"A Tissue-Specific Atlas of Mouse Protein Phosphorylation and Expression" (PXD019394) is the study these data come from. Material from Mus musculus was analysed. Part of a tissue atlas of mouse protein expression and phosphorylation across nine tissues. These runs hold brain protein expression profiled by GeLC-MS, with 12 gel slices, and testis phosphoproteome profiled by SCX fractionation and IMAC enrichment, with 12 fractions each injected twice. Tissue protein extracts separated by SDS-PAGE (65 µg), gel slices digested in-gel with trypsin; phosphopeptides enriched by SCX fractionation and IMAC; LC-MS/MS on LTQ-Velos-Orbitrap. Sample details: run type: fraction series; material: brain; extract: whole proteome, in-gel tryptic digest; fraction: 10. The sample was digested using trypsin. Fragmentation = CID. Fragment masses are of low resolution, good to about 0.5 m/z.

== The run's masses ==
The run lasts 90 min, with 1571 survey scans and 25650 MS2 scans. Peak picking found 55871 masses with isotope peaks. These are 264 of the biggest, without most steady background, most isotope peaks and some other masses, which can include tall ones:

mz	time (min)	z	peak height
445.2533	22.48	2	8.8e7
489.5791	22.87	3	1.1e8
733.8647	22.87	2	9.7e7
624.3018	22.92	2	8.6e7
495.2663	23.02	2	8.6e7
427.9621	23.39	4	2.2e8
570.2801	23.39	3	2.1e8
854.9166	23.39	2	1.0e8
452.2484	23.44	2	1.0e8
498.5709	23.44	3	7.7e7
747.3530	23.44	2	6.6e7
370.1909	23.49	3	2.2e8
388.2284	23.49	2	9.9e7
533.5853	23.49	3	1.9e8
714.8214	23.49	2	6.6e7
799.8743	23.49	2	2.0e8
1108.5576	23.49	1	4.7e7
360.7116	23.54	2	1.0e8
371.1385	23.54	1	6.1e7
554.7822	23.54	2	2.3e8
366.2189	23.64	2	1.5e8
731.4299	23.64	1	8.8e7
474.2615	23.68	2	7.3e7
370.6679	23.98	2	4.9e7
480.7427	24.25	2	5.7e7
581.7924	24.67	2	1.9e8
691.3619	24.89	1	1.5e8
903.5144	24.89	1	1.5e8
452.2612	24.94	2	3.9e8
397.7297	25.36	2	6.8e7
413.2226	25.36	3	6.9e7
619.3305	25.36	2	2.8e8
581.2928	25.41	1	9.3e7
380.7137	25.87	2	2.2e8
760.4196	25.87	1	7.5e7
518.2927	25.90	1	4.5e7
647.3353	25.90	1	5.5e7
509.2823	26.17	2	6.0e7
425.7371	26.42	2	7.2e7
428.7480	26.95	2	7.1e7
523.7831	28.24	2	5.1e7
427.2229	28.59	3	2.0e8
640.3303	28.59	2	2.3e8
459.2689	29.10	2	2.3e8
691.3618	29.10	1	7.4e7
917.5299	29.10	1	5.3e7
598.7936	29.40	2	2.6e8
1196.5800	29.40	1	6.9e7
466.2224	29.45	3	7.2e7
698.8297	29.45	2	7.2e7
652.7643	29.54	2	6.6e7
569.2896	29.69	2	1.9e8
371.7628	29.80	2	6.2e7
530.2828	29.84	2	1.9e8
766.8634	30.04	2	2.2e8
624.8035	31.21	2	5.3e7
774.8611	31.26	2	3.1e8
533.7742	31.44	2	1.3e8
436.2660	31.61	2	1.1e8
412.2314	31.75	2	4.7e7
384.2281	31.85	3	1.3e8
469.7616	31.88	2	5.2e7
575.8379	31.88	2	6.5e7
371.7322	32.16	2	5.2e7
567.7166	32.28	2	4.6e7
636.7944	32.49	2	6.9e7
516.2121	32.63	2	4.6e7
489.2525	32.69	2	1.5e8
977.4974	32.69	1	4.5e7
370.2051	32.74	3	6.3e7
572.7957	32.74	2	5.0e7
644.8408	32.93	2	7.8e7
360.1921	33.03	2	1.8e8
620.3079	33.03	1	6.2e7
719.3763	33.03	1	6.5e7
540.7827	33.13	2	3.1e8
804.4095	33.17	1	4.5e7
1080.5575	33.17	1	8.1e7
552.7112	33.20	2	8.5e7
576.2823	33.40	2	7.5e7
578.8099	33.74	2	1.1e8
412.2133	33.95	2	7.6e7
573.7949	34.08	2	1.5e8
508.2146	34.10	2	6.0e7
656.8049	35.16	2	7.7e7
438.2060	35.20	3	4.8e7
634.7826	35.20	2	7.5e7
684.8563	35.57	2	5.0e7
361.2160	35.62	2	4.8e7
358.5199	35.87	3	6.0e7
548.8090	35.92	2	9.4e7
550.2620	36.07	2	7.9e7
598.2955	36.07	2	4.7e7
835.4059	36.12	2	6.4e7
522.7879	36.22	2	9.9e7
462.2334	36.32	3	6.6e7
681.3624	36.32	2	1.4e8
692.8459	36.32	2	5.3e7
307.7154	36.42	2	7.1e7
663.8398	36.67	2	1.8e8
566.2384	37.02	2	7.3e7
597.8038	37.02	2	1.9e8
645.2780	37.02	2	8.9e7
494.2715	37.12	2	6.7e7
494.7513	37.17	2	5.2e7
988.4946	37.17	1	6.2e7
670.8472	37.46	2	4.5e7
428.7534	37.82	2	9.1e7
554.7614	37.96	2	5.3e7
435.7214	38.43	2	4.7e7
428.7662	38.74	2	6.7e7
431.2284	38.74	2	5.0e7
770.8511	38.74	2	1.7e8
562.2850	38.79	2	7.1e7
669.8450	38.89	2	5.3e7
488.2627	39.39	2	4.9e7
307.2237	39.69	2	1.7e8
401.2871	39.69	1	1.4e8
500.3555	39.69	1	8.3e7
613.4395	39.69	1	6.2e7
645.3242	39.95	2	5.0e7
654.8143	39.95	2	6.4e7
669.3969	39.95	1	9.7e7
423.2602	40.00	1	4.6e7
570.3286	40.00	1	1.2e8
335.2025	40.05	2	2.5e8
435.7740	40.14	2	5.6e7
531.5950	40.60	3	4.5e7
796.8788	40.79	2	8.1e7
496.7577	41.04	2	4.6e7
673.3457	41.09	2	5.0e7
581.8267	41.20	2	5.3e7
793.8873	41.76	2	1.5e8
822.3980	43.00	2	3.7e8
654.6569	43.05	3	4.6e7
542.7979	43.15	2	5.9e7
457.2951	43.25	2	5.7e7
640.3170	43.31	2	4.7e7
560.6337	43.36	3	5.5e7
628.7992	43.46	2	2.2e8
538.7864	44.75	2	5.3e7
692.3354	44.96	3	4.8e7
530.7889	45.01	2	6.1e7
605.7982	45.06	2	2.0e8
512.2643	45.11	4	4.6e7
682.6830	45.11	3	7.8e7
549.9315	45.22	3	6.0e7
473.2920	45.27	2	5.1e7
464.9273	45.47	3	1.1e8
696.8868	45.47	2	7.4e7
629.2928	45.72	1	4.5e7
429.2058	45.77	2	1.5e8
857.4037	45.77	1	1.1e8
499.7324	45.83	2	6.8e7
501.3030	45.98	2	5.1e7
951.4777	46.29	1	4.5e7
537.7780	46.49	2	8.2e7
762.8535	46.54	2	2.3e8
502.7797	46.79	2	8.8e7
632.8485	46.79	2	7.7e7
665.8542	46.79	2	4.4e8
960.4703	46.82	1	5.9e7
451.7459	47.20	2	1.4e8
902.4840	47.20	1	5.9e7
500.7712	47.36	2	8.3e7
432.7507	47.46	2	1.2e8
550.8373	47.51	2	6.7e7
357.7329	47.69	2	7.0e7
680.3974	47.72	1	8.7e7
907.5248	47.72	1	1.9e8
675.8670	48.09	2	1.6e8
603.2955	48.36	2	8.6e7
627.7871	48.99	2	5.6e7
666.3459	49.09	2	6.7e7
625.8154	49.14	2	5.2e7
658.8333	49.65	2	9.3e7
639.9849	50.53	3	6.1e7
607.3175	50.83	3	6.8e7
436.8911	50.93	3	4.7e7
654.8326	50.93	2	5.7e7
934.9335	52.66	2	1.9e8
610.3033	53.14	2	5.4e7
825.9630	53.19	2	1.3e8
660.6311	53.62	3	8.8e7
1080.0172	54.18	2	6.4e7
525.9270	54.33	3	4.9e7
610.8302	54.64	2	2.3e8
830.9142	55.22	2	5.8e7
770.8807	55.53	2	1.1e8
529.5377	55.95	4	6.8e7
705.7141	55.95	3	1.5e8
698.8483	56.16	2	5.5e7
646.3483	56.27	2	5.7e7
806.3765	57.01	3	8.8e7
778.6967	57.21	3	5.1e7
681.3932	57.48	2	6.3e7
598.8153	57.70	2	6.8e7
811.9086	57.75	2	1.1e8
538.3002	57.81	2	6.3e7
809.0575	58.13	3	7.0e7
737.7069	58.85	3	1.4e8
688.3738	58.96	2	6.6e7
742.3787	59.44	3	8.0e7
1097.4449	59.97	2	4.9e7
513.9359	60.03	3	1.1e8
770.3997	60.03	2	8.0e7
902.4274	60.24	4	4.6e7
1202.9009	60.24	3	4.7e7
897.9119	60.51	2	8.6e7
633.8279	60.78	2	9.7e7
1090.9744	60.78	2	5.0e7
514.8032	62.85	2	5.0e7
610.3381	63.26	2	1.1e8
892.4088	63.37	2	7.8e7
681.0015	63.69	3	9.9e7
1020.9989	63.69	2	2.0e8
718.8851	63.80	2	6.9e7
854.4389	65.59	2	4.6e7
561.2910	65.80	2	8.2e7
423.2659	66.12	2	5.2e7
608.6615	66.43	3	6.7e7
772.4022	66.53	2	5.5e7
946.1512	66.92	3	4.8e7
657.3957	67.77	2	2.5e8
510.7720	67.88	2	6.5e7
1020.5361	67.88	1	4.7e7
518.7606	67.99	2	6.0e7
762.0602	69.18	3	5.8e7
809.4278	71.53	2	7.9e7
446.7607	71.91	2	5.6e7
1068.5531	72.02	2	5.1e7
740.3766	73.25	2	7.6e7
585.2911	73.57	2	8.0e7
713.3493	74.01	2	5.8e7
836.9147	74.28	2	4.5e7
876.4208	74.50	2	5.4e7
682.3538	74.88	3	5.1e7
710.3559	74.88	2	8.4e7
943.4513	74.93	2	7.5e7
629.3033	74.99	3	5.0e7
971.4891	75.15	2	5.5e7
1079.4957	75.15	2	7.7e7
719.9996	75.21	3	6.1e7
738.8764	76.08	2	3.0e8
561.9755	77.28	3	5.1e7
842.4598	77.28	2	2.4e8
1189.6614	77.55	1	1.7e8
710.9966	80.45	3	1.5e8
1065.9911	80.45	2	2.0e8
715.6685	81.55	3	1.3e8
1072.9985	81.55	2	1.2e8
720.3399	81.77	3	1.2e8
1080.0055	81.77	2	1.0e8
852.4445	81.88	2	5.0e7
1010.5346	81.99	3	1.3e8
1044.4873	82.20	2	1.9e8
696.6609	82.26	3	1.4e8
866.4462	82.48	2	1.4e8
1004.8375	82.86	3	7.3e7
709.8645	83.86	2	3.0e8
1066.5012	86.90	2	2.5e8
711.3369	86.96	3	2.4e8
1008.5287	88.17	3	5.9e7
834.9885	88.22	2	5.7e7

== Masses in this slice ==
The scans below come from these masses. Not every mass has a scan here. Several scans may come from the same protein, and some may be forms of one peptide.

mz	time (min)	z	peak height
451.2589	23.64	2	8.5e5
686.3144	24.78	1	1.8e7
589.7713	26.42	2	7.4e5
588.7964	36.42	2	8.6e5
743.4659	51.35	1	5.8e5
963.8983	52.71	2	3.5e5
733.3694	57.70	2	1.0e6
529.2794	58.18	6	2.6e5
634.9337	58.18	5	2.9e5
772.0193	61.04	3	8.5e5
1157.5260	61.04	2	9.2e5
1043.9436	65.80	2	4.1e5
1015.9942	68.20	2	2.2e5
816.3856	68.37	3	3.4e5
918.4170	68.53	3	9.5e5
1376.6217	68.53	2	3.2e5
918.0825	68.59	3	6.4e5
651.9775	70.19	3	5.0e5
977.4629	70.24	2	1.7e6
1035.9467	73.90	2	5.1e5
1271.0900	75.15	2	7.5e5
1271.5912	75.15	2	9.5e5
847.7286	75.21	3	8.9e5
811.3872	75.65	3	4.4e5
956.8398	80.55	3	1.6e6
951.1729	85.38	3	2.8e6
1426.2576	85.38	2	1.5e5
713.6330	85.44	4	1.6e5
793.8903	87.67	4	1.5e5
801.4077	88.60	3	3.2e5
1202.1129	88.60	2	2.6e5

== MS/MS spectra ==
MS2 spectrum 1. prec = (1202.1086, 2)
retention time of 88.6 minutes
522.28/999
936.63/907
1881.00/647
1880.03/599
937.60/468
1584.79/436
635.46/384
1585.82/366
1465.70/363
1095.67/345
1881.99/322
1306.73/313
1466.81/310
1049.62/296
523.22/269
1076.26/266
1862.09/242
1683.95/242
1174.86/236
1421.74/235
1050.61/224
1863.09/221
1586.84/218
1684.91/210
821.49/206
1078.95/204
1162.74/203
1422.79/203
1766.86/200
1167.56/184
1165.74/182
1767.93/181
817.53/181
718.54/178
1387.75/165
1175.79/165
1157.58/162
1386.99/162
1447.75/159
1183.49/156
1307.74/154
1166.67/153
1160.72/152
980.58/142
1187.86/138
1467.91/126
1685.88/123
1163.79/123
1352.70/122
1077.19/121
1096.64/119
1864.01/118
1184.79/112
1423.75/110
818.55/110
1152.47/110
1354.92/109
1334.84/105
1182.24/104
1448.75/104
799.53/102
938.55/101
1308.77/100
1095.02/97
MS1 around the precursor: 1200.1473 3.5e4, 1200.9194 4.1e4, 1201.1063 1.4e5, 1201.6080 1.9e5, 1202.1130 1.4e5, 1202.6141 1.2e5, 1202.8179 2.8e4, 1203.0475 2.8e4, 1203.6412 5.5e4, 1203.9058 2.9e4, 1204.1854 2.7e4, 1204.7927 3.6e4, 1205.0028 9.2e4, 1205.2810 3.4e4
What each peak is: 522.28 = y4; 635.46 = y5; 821.49 = y6; 936.63 = y7; 1049.62 = y8; 1162.74 = y9; 1306.73 = y11; 1421.74 = y12; 1584.79 = y13; 1683.95 = y14; 1095.02 = y19^2+; 718.54 = b7; 817.53 = b8; 980.58 = b9; 1095.67 = b10; 1152.47 = b11; 1352.70 = b13; 1465.70 = b14; 1766.86 = b16; 1880.03 = b17; 799.53 = b8-18; 1447.75 = b14-18; 1862.09 = b17-18; 523.22 = y4 iso1; 818.55 = b8 iso1; 937.60 = y7 iso1; 1050.61 = y8 iso1; 1096.64 = b10 iso1; 1163.79 = y9 iso1; 1307.74 = y11 iso1; 1422.79 = y12 iso1; 1448.75 = b14-18 iso1; 1466.81 = b14 iso1; 1585.82 = y13 iso1; 1684.91 = y14 iso1; 1767.93 = b16 iso1; 1863.09 = b17-18 iso1; 1881.00 = b17 iso1
Assignment: VLFSGDVVYDGSLIDWLPYSR via the M+2 peak
Reliability: very strong, 99%
Protein: Acyl-coenzyme A thioesterase MBLAC2 (Mblac2, Q8BL86)

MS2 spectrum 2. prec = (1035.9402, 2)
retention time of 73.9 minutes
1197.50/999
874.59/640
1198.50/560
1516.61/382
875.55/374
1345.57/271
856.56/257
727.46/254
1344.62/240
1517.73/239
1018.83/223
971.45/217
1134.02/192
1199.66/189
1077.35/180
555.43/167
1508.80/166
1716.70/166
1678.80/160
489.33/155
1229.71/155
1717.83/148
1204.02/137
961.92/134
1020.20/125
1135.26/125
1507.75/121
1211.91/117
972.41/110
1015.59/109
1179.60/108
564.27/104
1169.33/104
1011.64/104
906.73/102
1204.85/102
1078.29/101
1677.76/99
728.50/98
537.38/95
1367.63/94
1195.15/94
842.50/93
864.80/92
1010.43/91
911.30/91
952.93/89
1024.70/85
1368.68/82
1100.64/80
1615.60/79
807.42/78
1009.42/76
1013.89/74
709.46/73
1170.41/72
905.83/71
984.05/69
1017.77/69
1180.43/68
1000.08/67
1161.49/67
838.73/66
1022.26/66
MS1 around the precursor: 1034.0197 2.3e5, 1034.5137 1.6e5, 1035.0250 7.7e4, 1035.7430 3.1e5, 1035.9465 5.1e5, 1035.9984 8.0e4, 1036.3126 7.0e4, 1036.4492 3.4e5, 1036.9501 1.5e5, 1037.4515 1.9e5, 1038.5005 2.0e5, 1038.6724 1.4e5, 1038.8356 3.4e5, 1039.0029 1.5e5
What each peak is: 564.27 = y5; 842.50 = y7; 971.45 = y8; 1197.50 = y10; 1516.61 = y13; 1615.60 = y14; 1716.70 = y15; 555.43 = b6; 874.59 = b9; 1100.64 = b11; 1229.71 = b12; 1507.75 = b14; 1677.76 = b16; 489.33 = y4-18; 1179.60 = y10-18; 537.38 = b6-18; 856.56 = b9-18; 727.46 = b8 or y6; 1344.62 = y11 or b13; 875.55 = b9 iso1; 972.41 = y8 iso1; 1180.43 = y10-18 iso1; 1198.50 = y10 iso1; 1517.73 = y13 iso1; 1717.83 = y15 iso1
Assignment: PSAVTVGDFPEEDYGLDEM
Reliability: very strong, 99%
Protein: Tubulin-folding cofactor B (Tbcb, Q9D1E6)

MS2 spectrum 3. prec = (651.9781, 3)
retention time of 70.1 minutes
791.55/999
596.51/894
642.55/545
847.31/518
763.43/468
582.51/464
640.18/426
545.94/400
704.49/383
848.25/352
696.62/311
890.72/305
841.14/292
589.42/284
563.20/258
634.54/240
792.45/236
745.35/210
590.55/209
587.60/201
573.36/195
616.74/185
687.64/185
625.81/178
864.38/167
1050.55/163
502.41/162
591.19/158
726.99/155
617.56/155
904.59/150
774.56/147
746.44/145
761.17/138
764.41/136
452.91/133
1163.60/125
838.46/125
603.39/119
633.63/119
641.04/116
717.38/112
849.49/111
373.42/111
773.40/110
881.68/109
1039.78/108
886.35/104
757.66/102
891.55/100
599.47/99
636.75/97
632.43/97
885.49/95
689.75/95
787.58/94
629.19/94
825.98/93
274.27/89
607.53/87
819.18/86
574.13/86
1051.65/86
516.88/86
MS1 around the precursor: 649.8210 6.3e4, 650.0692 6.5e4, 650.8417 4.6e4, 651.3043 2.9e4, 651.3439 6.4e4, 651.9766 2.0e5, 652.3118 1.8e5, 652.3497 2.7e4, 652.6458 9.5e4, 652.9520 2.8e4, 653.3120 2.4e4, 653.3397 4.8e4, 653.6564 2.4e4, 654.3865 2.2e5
What each peak is: 274.27 = y2; 373.42 = y3; 502.41 = y4; 589.42 = y5; 704.49 = y6; 904.59 = y8; 452.91 = y8^2+; 545.94 = y9^2+; 596.51 = y10^2+; 696.62 = y12^2+; 761.17 = y13^2+; 563.20 = b5; 763.43 = b7; 864.38 = b8; 1050.55 = b9; 1163.60 = b10; 582.51 = b10^2+; 625.81 = b11^2+; 726.99 = b13^2+; 841.14 = b15^2+; 890.72 = b16^2+; 773.40 = y7-18; 745.35 = b7-18; 881.68 = b16-18^2+; 791.55 = y7 or b14^2+; 764.41 = b7 iso1; 1051.65 = b9 iso1
Assignment: GDNFETVTWLSDSEVVR
Reliability: very strong, 99%
Protein: Acyl-coenzyme A thioesterase MBLAC2 (Mblac2, Q8BL86)

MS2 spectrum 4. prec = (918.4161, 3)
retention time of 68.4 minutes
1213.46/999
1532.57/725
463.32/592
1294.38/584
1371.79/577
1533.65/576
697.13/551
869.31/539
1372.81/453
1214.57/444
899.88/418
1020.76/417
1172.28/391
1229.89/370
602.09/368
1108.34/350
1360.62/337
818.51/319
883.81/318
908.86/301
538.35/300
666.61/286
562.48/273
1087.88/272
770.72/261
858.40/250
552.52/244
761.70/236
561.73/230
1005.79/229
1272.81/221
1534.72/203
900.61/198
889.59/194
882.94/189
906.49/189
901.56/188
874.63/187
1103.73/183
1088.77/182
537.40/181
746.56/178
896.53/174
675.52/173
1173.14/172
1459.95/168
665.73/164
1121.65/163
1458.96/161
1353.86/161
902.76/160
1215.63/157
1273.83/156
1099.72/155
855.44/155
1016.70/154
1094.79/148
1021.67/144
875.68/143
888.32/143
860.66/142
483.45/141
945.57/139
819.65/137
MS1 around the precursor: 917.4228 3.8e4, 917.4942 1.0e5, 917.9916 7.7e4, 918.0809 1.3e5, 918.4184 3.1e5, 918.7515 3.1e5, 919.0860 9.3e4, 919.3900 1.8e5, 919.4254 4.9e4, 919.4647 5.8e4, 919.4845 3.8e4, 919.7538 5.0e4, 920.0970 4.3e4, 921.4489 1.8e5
What each peak is: 858.40 = y7; 1213.46 = y10; 1360.62 = y11; 1532.57 = y13; 1108.34 = y20^2+; 538.35 = b5; 666.61 = b6; 1020.76 = b10; 1121.65 = b11; 697.13 = b14^2+; 770.72 = b15^2+; 883.81 = b17^2+; 1005.79 = b19^2+; 1172.28 = b22^2+; 1229.89 = b23^2+; 1294.38 = b24^2+; 746.56 = b7-17; 1103.73 = b11-18; 602.09 = b12-18^2+; 761.70 = b15-18^2+; 874.63 = b17-18^2+; 1021.67 = b10 iso1; 1214.57 = y10 iso1; 1533.65 = y13 iso1
Assignment: YGAFVKPSAVTVGDFPEEDYGLDEM(ox) via the M+1 peak
Reliability: very strong, 99%
Protein: Tubulin-folding cofactor B (Tbcb, Q9D1E6)

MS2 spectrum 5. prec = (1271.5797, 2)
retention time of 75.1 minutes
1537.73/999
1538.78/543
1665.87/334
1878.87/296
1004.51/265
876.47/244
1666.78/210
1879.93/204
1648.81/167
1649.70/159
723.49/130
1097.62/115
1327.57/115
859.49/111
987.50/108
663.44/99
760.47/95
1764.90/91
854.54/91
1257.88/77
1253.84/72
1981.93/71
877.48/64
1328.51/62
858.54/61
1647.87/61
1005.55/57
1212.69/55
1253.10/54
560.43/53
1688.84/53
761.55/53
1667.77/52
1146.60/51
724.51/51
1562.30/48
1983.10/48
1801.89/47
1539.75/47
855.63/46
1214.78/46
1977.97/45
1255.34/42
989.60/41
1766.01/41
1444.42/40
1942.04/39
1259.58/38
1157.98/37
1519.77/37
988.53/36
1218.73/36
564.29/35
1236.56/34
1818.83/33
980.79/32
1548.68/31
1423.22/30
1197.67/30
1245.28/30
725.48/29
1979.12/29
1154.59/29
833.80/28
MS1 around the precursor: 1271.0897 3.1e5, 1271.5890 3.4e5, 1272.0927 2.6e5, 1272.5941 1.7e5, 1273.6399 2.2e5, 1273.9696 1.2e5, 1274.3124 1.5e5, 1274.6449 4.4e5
What each peak is: 560.43 = y5; 723.49 = y6; 854.54 = y7; 1097.62 = y9; 1212.69 = y10; 1327.57 = y11; 1537.73 = y13; 1665.87 = y14; 1764.90 = y15; 1878.87 = y16; 1977.97 = y17; 989.60 = y17^2+; 564.29 = b5; 663.44 = b6; 876.47 = b8; 1004.51 = b9; 1214.78 = b11; 1818.83 = b16; 1981.93 = b17; 1519.77 = y13-18; 1647.87 = y14-18; 1648.81 = y14-17; 858.54 = b8-18; 859.49 = b8-17; 987.50 = b9-17; 1197.67 = b11-17; 1801.89 = b16-17; 760.47 = b7-17 or y13-18^2+; 724.51 = y6 iso1; 855.63 = y7 iso1; 877.48 = b8 iso1; 988.53 = b9-17 iso1; 1005.55 = b9 iso1; 1328.51 = y11 iso1; 1538.78 = y13 iso1; 1649.70 = y14-17 iso1; 1666.78 = y14 iso1; 1766.01 = y15 iso1; 1879.93 = y16 iso1; 1979.12 = y17 iso1; 1983.10 = b17 iso1
Assignment: DGDYIVNVQPIDDGWMYGTVQR via the M+1 peak
Reliability: strong, 85%
Not ruled out: anything else (very weak, 15%)
Protein: LIM zinc-binding domain-containing Nebulette (Nebl, Q9DC07)

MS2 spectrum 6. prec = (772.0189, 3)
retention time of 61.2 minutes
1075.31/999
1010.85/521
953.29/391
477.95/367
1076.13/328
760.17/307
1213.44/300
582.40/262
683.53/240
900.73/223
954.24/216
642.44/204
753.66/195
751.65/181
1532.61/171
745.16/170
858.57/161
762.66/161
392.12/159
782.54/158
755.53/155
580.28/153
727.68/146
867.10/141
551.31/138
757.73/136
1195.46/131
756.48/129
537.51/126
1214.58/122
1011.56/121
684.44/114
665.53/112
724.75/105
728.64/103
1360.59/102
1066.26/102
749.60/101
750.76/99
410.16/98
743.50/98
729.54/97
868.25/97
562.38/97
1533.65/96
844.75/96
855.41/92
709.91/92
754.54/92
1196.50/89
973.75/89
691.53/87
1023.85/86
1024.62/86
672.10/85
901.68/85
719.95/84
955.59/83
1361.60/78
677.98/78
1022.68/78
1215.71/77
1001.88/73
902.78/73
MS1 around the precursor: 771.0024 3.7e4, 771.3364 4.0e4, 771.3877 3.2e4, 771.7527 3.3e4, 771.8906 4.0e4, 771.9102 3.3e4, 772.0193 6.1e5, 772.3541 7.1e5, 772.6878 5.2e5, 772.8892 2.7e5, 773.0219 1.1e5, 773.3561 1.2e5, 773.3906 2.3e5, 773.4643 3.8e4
What each peak is: 410.16 = y3; 580.28 = y5; 1213.44 = y10; 1360.59 = y11; 1532.61 = y13; 582.40 = b6; 683.53 = b7; 782.54 = b8; 477.95 = b10^2+; 551.31 = b11^2+; 953.29 = b18^2+; 1010.85 = b19^2+; 1075.31 = b20^2+; 1195.46 = y10-18; 665.53 = b7-18; 719.95 = b14-18^2+; 1066.26 = b20-18^2+; 392.12 = y3-18 or b8^2+; 684.44 = b7 iso1; 1196.50 = y10-18 iso1; 1214.58 = y10 iso1; 1361.60 = y11 iso1; 1533.65 = y13 iso1
Assignment: VKPSAVTVGDFPEEDYGLDEM(ox)
Reliability: very strong, 99%
Protein: Tubulin-folding cofactor B (Tbcb, Q9D1E6)

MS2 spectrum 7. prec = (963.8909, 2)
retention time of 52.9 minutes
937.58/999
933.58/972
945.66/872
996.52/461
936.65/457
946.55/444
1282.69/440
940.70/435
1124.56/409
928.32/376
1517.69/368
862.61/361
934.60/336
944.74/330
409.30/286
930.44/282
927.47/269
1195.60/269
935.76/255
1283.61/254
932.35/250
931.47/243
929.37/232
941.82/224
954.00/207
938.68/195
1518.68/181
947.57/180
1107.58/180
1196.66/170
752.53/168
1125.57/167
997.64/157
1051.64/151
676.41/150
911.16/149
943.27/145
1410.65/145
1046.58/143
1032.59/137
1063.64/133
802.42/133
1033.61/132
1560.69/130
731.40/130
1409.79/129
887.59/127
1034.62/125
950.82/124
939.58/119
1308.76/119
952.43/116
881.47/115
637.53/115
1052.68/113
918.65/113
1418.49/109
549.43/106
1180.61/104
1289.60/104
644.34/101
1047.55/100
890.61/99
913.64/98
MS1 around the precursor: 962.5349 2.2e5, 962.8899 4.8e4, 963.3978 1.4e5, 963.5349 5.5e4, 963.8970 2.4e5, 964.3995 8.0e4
What each peak is: 409.30 = y3; 637.53 = y5; 752.53 = y6; 881.47 = y7; 996.52 = y8; 1124.56 = y9; 1195.60 = y10; 1282.69 = y11; 1560.69 = y13; 862.61 = y14^2+; 928.32 = y15^2+; 644.34 = b5; 731.40 = b6; 802.42 = b7; 930.44 = b8; 1289.60 = b11; 1418.49 = b12; 1517.69 = b13; 997.64 = y8 iso1; 1125.57 = y9 iso1; 1196.66 = y10 iso1; 1283.61 = y11 iso1; 1518.68 = b13 iso1
Assignment: AMYDYSAQDEDEVSFR via the M+1 peak
Reliability: strong, 90%
Protein: LIM zinc-binding domain-containing Nebulette (Nebl, Q9DC07)

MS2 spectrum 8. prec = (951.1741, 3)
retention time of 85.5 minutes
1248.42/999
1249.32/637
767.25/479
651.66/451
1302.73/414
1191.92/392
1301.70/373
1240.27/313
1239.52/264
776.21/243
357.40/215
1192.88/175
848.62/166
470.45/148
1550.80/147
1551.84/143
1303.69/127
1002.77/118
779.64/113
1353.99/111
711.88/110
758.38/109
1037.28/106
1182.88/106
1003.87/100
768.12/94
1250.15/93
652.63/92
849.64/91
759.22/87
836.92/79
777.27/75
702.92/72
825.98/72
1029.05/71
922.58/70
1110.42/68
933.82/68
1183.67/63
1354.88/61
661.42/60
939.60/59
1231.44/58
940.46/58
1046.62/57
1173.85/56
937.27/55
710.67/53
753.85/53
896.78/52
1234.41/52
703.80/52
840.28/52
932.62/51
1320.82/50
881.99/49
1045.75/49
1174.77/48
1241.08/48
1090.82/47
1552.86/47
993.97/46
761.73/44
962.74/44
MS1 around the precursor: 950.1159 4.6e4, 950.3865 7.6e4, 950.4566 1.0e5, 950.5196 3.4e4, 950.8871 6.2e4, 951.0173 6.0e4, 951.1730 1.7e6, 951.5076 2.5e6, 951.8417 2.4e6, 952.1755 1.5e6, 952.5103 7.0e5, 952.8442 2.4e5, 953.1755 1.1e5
What each peak is: 357.40 = y3; 470.45 = y4; 848.62 = y7; 1090.82 = y9; 1301.70 = y11; 651.66 = y11^2+; 840.28 = y14^2+; 896.78 = y15^2+; 779.64 = b7; 1173.85 = b11; 1320.82 = b12; 711.88 = b13^2+; 1550.80 = b14; 776.21 = b14^2+; 1002.77 = b18^2+; 1110.42 = b20^2+; 1191.92 = b21^2+; 1248.42 = b22^2+; 1302.73 = b12-18; 937.27 = b17-18^2+; 1182.88 = b21-18^2+; 1239.52 = b22-18^2+; 1037.28 = y18^2+ or b19-18^2+; 849.64 = y7 iso1; 1174.77 = b11 iso1; 1303.69 = b12-18 iso1; 1551.84 = b14 iso1
Assignment: IANLMHVPPSLFTEPNEISQYLPIK
Reliability: very strong, 99%
Protein: TIP41-like protein (Tiprl, Q8BH58)

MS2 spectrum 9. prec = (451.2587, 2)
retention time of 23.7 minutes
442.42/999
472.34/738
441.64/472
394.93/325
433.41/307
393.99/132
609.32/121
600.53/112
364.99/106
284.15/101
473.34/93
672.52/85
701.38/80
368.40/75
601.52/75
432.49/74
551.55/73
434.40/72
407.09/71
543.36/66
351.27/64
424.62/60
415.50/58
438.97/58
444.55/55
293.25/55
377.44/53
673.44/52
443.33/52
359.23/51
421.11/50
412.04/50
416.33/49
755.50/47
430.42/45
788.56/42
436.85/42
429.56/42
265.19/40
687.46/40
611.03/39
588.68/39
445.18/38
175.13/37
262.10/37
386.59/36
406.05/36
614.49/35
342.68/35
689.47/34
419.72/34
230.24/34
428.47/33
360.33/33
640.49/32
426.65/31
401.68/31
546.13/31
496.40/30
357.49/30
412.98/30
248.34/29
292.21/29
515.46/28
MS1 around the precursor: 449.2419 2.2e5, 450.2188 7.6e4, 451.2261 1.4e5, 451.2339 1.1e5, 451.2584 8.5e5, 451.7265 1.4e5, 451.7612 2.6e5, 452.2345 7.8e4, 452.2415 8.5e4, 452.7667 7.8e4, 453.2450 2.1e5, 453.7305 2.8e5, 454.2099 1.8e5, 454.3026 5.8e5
What each peak is: 175.13 = y1; 472.34 = y4; 672.52 = y6; 230.24 = b2; 442.42 = precursor-18^2+; 473.34 = y4 iso1
Assignment: TQEAILAR
Reliability: weak, 40%
Not ruled out: anything else (weak, 60%)
Protein: Nesprin-1 (Syne1, Q6ZWR6), if the peptide is right

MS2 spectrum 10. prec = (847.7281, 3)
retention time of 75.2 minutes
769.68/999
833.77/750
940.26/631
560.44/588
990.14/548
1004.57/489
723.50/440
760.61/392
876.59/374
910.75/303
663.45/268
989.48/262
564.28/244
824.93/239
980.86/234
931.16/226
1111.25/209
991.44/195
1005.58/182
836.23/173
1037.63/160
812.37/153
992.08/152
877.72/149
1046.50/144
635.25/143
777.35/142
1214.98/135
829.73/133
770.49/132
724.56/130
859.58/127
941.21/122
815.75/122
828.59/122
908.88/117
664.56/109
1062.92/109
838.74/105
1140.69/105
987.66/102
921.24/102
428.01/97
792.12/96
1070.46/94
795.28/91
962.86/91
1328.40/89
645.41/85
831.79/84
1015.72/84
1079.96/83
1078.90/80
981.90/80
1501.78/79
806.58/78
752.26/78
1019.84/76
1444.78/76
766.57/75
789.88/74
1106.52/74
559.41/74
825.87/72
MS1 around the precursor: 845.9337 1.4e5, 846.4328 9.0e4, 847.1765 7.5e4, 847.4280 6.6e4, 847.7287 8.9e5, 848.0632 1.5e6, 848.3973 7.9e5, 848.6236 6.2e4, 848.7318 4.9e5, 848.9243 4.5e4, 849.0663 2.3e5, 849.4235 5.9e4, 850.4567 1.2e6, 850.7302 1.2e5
What each peak is: 560.44 = y5; 723.50 = y6; 428.01 = y7^2+; 769.68 = y13^2+; 833.77 = y14^2+; 940.26 = y16^2+; 989.48 = y17^2+; 1046.50 = y18^2+; 564.28 = b5; 663.45 = b6; 777.35 = b7; 876.59 = b8; 1004.57 = b9; 1444.78 = b13; 1501.78 = b14; 991.44 = b17^2+; 1070.46 = b19^2+; 760.61 = y13-18^2+; 931.16 = y16-18^2+; 645.41 = b6-18; 859.58 = b8-17; 1111.25 = b20-18^2+; 724.56 = y6 iso1; 877.72 = b8 iso1; 1005.58 = b9 iso1
Assignment: DGDYIVNVQPIDDGWMYGTVQR
Reliability: very strong, 99%
Protein: LIM zinc-binding domain-containing Nebulette (Nebl, Q9DC07)

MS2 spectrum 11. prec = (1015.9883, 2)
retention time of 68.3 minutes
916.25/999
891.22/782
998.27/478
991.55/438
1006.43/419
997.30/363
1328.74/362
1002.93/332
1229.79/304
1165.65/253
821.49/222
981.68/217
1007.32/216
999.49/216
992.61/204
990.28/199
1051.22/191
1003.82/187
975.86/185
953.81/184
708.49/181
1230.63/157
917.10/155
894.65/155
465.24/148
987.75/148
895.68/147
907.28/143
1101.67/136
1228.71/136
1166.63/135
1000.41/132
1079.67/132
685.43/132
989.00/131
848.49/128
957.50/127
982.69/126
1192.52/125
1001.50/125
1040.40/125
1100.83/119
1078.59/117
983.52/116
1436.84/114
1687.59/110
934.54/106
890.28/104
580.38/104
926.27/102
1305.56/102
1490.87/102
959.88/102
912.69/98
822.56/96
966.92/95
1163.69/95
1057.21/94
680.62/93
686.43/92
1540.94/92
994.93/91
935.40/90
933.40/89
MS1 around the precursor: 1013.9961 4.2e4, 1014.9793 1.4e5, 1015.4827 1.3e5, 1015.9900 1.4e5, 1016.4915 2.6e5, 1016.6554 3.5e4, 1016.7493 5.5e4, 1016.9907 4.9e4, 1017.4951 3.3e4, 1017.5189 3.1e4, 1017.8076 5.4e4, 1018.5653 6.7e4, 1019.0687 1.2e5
What each peak is: 465.24 = y4; 580.38 = y5; 708.49 = y6; 821.49 = y7; 934.54 = y8; 991.55 = y9; 1078.59 = y10; 1165.65 = y11; 1328.74 = y12; 916.25 = y16^2+; 685.43 = b6-18; 848.49 = b7-18; 1079.67 = b10-18; 822.56 = y7 iso1; 992.61 = y9 iso1; 1166.63 = y11 iso1
Assignment: SLPEYLYSSGLLQDC(pam)GSK
Reliability: moderate, 70%
Not ruled out: anything else (very weak, 30%)
Protein: Acyl-coenzyme A thioesterase MBLAC2 (Mblac2, Q8BL86), if the peptide is right

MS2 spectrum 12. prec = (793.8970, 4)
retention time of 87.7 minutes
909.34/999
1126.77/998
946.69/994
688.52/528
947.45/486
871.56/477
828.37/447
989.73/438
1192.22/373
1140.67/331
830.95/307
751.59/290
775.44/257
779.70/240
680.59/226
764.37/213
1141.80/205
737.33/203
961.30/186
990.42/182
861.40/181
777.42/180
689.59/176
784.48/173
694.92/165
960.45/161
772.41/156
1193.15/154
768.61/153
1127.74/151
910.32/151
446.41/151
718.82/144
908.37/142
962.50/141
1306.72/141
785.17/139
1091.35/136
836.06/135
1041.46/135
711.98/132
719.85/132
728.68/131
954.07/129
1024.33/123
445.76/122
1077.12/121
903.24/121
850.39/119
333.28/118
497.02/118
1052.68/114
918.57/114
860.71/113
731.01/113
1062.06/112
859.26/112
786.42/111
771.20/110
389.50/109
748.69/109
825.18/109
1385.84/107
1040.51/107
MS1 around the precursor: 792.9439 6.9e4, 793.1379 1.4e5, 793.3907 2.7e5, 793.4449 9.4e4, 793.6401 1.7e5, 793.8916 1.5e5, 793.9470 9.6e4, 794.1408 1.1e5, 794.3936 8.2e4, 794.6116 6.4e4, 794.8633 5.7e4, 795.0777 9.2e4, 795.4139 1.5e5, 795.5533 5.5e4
What each peak is: 333.28 = y3; 446.41 = y4; 688.52 = y6; 918.57 = y8; 1140.67 = y19^2+; 680.59 = b6; 777.42 = b7; 389.50 = b7^2+; 1040.51 = b17^2+; 1126.77 = b19^2+; 1192.22 = b20^2+; 828.37 = b21^3+; 871.56 = b22^3+; 946.69 = b24^3+; 989.73 = b25^3+; 960.45 = b16^2+ or b9-17; 689.59 = y6 iso1
Assignment: RPVVVEPISDEDWHLFC(cam)GDMVEILEGK via the M+3 peak
Reliability: strong, 90%
Protein: Large ribosomal subunit protein uL24m (Mrpl24, Q9CQ06)

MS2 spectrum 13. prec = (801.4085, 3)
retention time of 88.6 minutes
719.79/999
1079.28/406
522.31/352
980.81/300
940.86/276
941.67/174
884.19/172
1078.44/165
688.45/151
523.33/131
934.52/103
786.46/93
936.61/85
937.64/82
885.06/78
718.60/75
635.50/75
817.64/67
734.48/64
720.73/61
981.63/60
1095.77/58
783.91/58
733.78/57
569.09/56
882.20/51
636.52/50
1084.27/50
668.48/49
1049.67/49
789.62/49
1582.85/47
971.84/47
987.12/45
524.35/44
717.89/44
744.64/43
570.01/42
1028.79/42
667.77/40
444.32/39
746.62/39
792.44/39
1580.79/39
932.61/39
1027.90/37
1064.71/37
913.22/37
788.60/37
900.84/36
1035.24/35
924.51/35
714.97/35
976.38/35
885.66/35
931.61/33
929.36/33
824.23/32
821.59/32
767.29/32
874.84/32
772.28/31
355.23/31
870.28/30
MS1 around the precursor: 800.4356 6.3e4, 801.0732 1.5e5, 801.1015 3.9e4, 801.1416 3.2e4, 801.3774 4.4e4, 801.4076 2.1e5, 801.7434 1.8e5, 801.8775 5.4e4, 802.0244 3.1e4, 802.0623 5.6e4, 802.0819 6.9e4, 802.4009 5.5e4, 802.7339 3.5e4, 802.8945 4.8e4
What each peak is: 522.31 = y4; 635.50 = y5; 821.59 = y6; 936.61 = y7; 1049.67 = y8; 718.60 = b7; 817.64 = b8; 980.81 = b9; 1095.77 = b10; 733.78 = b14^2+; 884.19 = b16^2+; 940.86 = b17^2+ or y16-18^2+; 523.33 = y4 iso1; 981.63 = b9 iso1
Assignment: VLFSGDVVYDGSLIDWLPYSR via the M+1 peak
Reliability: strong, 90%
Protein: Acyl-coenzyme A thioesterase MBLAC2 (Mblac2, Q8BL86)

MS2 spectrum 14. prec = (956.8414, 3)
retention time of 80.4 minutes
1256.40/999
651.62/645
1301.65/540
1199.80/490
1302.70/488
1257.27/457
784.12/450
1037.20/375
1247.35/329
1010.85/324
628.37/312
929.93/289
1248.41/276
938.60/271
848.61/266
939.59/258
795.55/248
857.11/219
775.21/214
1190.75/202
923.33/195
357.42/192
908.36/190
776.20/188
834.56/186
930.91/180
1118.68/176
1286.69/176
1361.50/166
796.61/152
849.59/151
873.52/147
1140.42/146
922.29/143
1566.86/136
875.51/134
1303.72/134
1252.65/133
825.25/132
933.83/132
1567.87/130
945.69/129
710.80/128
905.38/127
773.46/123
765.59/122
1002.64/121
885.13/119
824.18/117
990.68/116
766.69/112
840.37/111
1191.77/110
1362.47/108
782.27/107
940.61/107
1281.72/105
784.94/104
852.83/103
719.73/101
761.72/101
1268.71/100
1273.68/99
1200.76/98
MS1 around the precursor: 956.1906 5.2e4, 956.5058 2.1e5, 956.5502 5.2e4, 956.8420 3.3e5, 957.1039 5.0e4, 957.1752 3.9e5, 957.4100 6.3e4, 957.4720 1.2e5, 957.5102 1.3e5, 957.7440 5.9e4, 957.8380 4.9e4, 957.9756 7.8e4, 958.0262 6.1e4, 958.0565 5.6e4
What each peak is: 357.42 = y3; 761.72 = y6; 848.61 = y7; 795.55 = b7; 719.73 = b13^2+; 1566.86 = b14; 784.12 = b14^2+; 1010.85 = b18^2+; 1118.68 = b20^2+; 1256.40 = b22^2+; 875.51 = b8-17; 775.21 = b14-18^2+; 945.69 = b17-18^2+; 796.61 = b7 iso1; 849.59 = y7 iso1; 1567.87 = b14 iso1
Assignment: IANLM(ox)HVPPSLFTEPN(deam)EISQYLPIK
Reliability: weak, 40%
Not ruled out: IAN(deam)LM(ox)HVPPSLFTEPNEISQYLPIK (very weak, 25%); IANLM(ox)HVPPSLFTEPNEISQYLPIK via the M+1 peak (very weak, 20%); anything else (very weak, 15%)
Protein: TIP41-like protein (Tiprl, Q8BH58)

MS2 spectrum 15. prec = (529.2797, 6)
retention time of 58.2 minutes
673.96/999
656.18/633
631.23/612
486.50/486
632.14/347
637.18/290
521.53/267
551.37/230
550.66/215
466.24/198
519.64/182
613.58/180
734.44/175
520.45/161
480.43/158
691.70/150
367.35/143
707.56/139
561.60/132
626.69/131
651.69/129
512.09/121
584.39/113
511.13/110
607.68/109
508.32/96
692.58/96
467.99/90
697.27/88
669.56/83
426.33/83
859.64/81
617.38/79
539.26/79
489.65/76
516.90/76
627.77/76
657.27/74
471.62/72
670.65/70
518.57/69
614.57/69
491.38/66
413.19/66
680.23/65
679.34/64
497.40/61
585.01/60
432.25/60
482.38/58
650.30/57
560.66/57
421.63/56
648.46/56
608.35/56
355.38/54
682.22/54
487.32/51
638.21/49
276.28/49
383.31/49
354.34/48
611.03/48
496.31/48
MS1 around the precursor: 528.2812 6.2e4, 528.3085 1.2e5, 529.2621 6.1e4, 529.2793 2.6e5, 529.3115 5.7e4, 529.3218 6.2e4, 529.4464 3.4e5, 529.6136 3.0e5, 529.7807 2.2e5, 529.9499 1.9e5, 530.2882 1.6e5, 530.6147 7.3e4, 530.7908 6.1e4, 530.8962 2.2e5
What each peak is: 482.38 = y4; 486.50 = y8^2+; 550.66 = y9^2+; 367.35 = b3; 480.43 = b4; 551.37 = b5; 561.60 = b15^3+; 734.44 = b20^3+
Assignment: RPLLAVATHVHFDHSGGLYQFDQVAVHR
Reliability: strong, 90%
Protein: Acyl-coenzyme A thioesterase MBLAC2 (Mblac2, Q8BL86)

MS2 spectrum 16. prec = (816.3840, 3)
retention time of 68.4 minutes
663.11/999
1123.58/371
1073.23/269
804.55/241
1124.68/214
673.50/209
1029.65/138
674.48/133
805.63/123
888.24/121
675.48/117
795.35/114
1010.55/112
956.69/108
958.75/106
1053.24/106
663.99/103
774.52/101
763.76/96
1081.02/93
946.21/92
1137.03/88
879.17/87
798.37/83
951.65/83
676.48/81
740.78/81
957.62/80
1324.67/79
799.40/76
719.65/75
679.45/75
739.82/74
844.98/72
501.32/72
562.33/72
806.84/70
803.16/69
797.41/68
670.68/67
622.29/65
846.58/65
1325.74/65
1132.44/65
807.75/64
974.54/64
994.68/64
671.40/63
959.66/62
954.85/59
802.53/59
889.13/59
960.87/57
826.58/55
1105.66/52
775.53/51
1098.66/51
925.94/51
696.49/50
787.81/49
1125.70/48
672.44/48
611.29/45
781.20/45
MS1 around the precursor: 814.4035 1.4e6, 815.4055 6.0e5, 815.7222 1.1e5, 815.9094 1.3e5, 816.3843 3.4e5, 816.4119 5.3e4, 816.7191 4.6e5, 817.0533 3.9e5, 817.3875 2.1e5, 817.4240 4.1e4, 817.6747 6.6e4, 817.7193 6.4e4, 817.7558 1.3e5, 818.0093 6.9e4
What each peak is: 501.32 = y4; 673.50 = y6; 1098.66 = y9; 1324.67 = y11; 663.11 = y11^2+; 719.65 = y12^2+; 679.45 = b6; 826.58 = b7; 1010.55 = b9; 1123.58 = b10; 562.33 = b10^2+; 740.78 = b13^2+; 888.24 = b15^2+; 1137.03 = b20^2+; 879.17 = b15-18^2+; 798.37 = a7; 1124.68 = b10 iso1; 1325.74 = y11 iso1
Assignment: LADELHM(ox)PSLPEMM(ox)FGDNVLR
Reliability: weak, 50%
Not ruled out: LADELHM(ox)PSLPEM(ox)MFGDNVLR (weak, 50%)
These differ only in where the modification sits.
Protein: TIP41-like protein (Tiprl, Q8BH58)

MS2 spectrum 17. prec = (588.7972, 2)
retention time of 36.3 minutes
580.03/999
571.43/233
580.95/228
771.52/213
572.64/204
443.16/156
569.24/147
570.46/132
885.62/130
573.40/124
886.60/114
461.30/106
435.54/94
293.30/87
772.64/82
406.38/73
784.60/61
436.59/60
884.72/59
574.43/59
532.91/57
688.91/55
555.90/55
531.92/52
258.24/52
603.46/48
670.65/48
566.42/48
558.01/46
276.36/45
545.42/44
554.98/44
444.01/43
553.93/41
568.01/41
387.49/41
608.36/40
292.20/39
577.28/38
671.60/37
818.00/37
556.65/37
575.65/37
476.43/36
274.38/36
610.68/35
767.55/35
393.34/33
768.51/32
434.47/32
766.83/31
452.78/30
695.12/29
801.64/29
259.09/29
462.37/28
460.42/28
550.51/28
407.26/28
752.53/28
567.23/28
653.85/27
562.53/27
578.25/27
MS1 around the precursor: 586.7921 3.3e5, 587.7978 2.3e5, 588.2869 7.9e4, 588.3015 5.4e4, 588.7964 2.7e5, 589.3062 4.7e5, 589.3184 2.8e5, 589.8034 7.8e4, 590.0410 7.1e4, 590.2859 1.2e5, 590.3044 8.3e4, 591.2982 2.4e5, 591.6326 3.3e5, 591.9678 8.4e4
What each peak is: 569.24 = y5; 670.65 = y6; 784.60 = y7; 885.62 = y8; 292.20 = b2; 608.36 = b5; 767.55 = y7-17; 580.03 = precursor-18^2+
Assignment: C(cam)MTNTPVVVR
Reliability: weak, 45%
Not ruled out: anything else (weak, 55%)
Protein: Pyrroline-5-carboxylate reductase 2 (Pycr2, Q922Q4) (or a close relative), if the peptide is right

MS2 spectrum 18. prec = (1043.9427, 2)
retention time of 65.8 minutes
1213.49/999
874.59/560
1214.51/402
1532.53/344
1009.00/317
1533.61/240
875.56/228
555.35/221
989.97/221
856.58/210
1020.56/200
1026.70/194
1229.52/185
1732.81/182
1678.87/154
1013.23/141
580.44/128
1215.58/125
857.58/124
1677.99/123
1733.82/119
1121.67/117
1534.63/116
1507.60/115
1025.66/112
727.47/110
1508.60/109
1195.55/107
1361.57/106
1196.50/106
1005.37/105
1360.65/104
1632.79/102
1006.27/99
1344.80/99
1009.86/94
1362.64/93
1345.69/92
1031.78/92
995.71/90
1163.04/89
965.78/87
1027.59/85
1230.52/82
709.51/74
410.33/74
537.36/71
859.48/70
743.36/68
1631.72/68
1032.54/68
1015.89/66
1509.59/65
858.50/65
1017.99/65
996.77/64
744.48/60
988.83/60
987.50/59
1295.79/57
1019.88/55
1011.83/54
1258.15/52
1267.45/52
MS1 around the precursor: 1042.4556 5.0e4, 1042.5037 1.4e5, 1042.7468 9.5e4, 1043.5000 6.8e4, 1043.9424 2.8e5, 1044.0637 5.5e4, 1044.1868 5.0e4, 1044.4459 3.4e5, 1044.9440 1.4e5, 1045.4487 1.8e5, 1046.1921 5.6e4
Compared with scan 2, the neutral mass is about 16.01 Da heavier. Recurring here: that scan's b6, b9, b12, b14 and b16. Moved by the same mass: that scan's y5 to 580.44, y8 to 987.50, y10 to 1213.49, y13 to 1532.53, y14 to 1631.72.
What each peak is: 410.33 = y3; 580.44 = y5; 743.36 = y6; 987.50 = y8; 1213.49 = y10; 1360.65 = y11; 1532.53 = y13; 1631.72 = y14; 1732.81 = y15; 555.35 = b6; 727.47 = b8; 874.59 = b9; 1229.52 = b12; 1344.80 = b13; 1507.60 = b14; 1677.99 = b16; 1195.55 = y10-18; 537.36 = b6-18; 709.51 = b8-18; 856.58 = b9-18; 857.58 = b9-18 iso1; 875.56 = b9 iso1; 1214.51 = y10 iso1; 1230.52 = b12 iso1; 1345.69 = b13 iso1; 1361.57 = y11 iso1; 1508.60 = b14 iso1; 1533.61 = y13 iso1; 1678.87 = b16 iso1; 1733.82 = y15 iso1
Assignment: PSAVTVGDFPEEDYGLDEM(ox)
Reliability: very strong, 99%
Protein: Tubulin-folding cofactor B (Tbcb, Q9D1E6)

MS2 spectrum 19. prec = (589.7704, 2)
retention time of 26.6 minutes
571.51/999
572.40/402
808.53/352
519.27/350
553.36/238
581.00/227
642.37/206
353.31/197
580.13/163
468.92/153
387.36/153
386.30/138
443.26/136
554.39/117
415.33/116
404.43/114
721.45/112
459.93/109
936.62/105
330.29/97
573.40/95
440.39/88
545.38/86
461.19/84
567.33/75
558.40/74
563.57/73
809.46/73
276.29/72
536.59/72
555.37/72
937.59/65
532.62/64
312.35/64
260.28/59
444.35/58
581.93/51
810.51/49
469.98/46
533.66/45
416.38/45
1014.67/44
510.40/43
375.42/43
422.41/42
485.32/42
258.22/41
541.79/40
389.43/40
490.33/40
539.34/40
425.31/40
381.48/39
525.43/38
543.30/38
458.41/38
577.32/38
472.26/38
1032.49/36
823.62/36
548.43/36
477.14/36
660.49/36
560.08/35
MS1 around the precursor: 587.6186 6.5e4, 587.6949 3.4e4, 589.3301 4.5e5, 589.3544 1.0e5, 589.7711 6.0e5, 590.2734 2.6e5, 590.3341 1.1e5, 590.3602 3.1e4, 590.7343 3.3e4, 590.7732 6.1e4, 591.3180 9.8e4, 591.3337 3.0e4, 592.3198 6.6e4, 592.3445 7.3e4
What each peak is: 276.29 = y2; 404.43 = y3; 519.27 = y4; 721.45 = y6; 808.53 = y7; 936.62 = y8; 468.92 = y8^2+; 458.41 = b4; 660.49 = b6; 258.22 = y2-18; 386.30 = y3-18; 387.36 = y3-17; 459.93 = y8-18^2+; 353.31 = b3-18; 440.39 = b4-18; 571.51 = b5-18; 642.37 = b6-18; 1014.67 = b9-18; 581.00 = precursor-18^2+; 572.40 = b5-18 iso1; 809.46 = y7 iso1; 937.59 = y8 iso1
Assignment: ELQSMADQEK
Reliability: strong, 95%
Protein: Pyrroline-5-carboxylate reductase 2 (Pycr2, Q922Q4)

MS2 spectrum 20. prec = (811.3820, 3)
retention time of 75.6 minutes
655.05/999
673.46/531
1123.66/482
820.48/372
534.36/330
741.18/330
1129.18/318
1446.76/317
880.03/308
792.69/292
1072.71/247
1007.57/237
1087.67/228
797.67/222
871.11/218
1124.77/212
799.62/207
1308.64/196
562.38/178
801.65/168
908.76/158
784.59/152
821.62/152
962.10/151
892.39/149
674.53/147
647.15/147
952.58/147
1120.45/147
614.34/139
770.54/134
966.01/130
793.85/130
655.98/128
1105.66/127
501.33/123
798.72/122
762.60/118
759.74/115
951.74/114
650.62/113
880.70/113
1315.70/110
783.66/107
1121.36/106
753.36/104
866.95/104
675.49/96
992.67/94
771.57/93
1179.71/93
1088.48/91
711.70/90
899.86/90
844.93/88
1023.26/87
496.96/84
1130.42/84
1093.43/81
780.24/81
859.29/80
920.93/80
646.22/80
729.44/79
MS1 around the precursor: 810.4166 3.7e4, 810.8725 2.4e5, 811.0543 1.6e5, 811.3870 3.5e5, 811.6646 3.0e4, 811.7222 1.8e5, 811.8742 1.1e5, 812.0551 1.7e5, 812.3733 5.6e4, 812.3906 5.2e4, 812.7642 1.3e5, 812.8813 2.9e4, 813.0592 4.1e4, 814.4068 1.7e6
What each peak is: 501.33 = y4; 673.46 = y6; 820.48 = y7; 1308.64 = y11; 655.05 = y11^2+; 1123.66 = b10; 562.38 = b10^2+; 741.18 = b13^2+; 880.03 = b15^2+; 908.76 = b16^2+; 966.01 = b17^2+; 1023.26 = b18^2+; 1072.71 = b19^2+; 1129.18 = b20^2+; 871.11 = b15-18^2+; 711.70 = y12^2+ or y18^3+; 674.53 = y6 iso1; 821.62 = y7 iso1; 1124.77 = b10 iso1
Assignment: LADELHM(ox)PSLPEMMFGDNVLR via the M+1 peak
Reliability: moderate, 70%
Not ruled out: anything else (very weak, 30%)
Protein: TIP41-like protein (Tiprl, Q8BH58), if the peptide is right

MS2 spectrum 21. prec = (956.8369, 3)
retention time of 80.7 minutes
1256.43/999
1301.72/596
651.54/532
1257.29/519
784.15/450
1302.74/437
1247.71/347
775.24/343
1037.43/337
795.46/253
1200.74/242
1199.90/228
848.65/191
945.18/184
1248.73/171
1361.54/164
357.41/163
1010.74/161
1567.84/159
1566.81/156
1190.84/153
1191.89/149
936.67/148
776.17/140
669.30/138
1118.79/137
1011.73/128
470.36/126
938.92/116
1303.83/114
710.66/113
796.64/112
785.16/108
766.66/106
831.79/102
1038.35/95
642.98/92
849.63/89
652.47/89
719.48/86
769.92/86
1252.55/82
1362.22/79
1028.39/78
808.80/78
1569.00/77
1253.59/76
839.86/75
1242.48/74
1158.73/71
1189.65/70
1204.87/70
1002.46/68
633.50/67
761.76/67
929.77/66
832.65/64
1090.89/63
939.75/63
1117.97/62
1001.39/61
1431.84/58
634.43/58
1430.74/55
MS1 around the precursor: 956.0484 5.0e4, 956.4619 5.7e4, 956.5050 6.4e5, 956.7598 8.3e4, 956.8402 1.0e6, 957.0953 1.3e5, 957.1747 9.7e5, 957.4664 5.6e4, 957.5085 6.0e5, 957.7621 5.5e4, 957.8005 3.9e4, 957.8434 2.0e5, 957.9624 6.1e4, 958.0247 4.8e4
What each peak is: 357.41 = y3; 470.36 = y4; 633.50 = y5; 848.65 = y7; 1204.87 = y10; 1301.72 = y11; 651.54 = y11^2+; 1430.74 = y12; 766.66 = y13^2+; 839.86 = y14^2+; 1037.43 = y18^2+; 795.46 = b7; 1189.65 = b11; 669.30 = b12^2+; 719.48 = b13^2+; 1566.81 = b14; 784.15 = b14^2+; 1010.74 = b18^2+; 1117.97 = b20^2+; 1199.90 = b21^2+; 1256.43 = b22^2+; 1361.54 = b24^2+; 945.18 = b17-18^2+; 1190.84 = b21-18^2+; 796.64 = b7 iso1; 849.63 = y7 iso1; 1302.74 = y11 iso1; 1431.84 = y12 iso1; 1567.84 = b14 iso1
Assignment: IANLM(ox)HVPPSLFTEPNEISQYLPIK via the M+1 peak
Reliability: moderate, 65%
Not ruled out: IAN(deam)LM(ox)HVPPSLFTEPNEISQYLPIK (very weak, 5%); IANLM(ox)HVPPSLFTEPN(deam)EISQYLPIK (very weak, 5%); anything else (very weak, 25%)
Protein: TIP41-like protein (Tiprl, Q8BH58), if the peptide is right

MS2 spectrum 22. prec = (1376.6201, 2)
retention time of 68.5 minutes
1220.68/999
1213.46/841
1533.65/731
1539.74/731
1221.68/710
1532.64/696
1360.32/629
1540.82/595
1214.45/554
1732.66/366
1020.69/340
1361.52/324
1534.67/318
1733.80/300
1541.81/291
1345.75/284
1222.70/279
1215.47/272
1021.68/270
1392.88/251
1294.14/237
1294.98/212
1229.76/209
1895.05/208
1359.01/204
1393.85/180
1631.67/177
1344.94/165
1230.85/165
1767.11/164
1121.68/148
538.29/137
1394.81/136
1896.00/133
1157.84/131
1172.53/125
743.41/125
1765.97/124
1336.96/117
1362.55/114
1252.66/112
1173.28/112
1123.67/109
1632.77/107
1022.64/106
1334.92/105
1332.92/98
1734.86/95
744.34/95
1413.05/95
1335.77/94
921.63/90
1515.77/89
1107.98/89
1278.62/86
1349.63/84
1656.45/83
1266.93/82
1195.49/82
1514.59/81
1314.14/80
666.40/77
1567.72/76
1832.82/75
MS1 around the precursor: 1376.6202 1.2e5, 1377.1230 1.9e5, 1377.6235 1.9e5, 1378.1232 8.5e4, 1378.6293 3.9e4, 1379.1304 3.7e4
Relative to scan 6, this peptide measures about 438.19 Da heavier. Shared peaks include that scan's y10, y11 and y13. Shifted by that mass, divided by the ion's charge: that scan's b6 to 1020.69 (b10 here), b7 to 1121.68 (b11 here), b8 to 1220.68 (b12 here), b19^2+ to 1229.76 (b23^2+ here), b20^2+ to 1294.14 (b24^2+ here).
What each peak is: 743.41 = y6; 1213.46 = y10; 1360.32 = y11; 1532.64 = y13; 1631.67 = y14; 1732.66 = y15; 1107.98 = y20^2+; 1157.84 = y21^2+; 1266.93 = y23^2+; 538.29 = b5; 666.40 = b6; 921.63 = b9; 1020.69 = b10; 1121.68 = b11; 1220.68 = b12; 1392.88 = b14; 1539.74 = b15; 1765.97 = b17; 1895.05 = b18; 1229.76 = b23^2+; 1294.14 = b24^2+; 1195.49 = y10-18; 1514.59 = y13-18; 1021.68 = b10 iso1; 1214.45 = y10 iso1; 1221.68 = b12 iso1; 1361.52 = y11 iso1; 1393.85 = b14 iso1; 1515.77 = y13-18 iso1; 1533.65 = y13 iso1; 1540.82 = b15 iso1; 1632.77 = y14 iso1; 1733.80 = y15 iso1; 1767.11 = b17 iso1; 1896.00 = b18 iso1
Assignment: YGAFVKPSAVTVGDFPEEDYGLDEM(ox)
Reliability: very strong, 99%
Protein: Tubulin-folding cofactor B (Tbcb, Q9D1E6)

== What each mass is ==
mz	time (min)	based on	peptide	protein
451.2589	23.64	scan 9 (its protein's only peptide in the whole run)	TQEAILAR (only a guess)	Syne1, if the peptide is right (rests on one peptide)
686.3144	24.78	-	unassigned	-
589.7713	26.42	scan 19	ELQSMADQEK	Pycr2
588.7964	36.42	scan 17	C(cam)MTNTPVVVR (only a guess)	Pycr2 (or a close relative), if the peptide is right
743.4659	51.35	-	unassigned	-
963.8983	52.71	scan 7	AMYDYSAQDEDEVSFR via the M+1 peak	Nebl
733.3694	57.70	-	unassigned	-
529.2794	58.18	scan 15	RPLLAVATHVHFDHSGGLYQFDQVAVHR	Mblac2
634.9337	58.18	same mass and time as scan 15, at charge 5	RPLLAVATHVHFDHSGGLYQFDQVAVHR	Mblac2
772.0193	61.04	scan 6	VKPSAVTVGDFPEEDYGLDEM(ox)	Tbcb
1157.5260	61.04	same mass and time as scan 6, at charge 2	VKPSAVTVGDFPEEDYGLDEM(ox)	Tbcb
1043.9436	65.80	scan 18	PSAVTVGDFPEEDYGLDEM(ox)	Tbcb
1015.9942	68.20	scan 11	SLPEYLYSSGLLQDC(pam)GSK (uncertain)	Mblac2, if the peptide is right
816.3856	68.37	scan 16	LADELHM(ox)PSLPEMM(ox)FGDNVLR (site uncertain)	Tiprl
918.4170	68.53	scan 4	YGAFVKPSAVTVGDFPEEDYGLDEM(ox) via the M+1 peak	Tbcb
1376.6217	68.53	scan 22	YGAFVKPSAVTVGDFPEEDYGLDEM(ox)	Tbcb
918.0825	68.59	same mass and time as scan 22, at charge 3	YGAFVKPSAVTVGDFPEEDYGLDEM(ox)	Tbcb
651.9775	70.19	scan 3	GDNFETVTWLSDSEVVR	Mblac2
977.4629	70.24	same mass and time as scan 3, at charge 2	GDNFETVTWLSDSEVVR	Mblac2
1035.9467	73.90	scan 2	PSAVTVGDFPEEDYGLDEM	Tbcb
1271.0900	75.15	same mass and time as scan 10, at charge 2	DGDYIVNVQPIDDGWMYGTVQR	Nebl
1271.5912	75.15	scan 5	DGDYIVNVQPIDDGWMYGTVQR via the M+1 peak	Nebl
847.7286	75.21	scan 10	DGDYIVNVQPIDDGWMYGTVQR	Nebl
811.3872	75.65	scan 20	LADELHM(ox)PSLPEMMFGDNVLR via the M+1 peak (uncertain)	Tiprl, if the peptide is right
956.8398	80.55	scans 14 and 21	IANLM(ox)HVPPSLFTEPNEISQYLPIK via the M+1 peak (uncertain)	Tiprl, if the peptide is right
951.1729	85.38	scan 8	IANLMHVPPSLFTEPNEISQYLPIK	Tiprl
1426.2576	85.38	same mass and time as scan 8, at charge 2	IANLMHVPPSLFTEPNEISQYLPIK	Tiprl
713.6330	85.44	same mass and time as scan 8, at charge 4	IANLMHVPPSLFTEPNEISQYLPIK	Tiprl
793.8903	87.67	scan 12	RPVVVEPISDEDWHLFC(cam)GDMVEILEGK via the M+3 peak	Mrpl24
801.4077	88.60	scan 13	VLFSGDVVYDGSLIDWLPYSR via the M+1 peak	Mblac2
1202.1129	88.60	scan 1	VLFSGDVVYDGSLIDWLPYSR via the M+2 peak	Mblac2

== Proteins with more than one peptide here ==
- Scans 1, 3, 13 and 15: 3 peptides of Acyl-coenzyme A thioesterase MBLAC2 (Mblac2, Q8BL86). These scans cover residues 75-102, 111-127 and 184-204 of its 279 residues. Scan 11 may belong here too.
- Scans 2, 4, 6, 18 and 22: 3 peptides of Tubulin-folding cofactor B (Tbcb, Q9D1E6). These scans cover residues 220-244 of its 244 residues.
- Scans 5, 7 and 10: 2 peptides of LIM zinc-binding domain-containing Nebulette (Nebl, Q9DC07). These scans cover residues 217-254 of its 270 residues.
- Scans 8, 14 and 16: 2 peptides of TIP41-like protein (Tiprl, Q8BH58). These scans cover residues 36-56 and 221-245 of its 271 residues. Scans 20 and 21 may belong here too.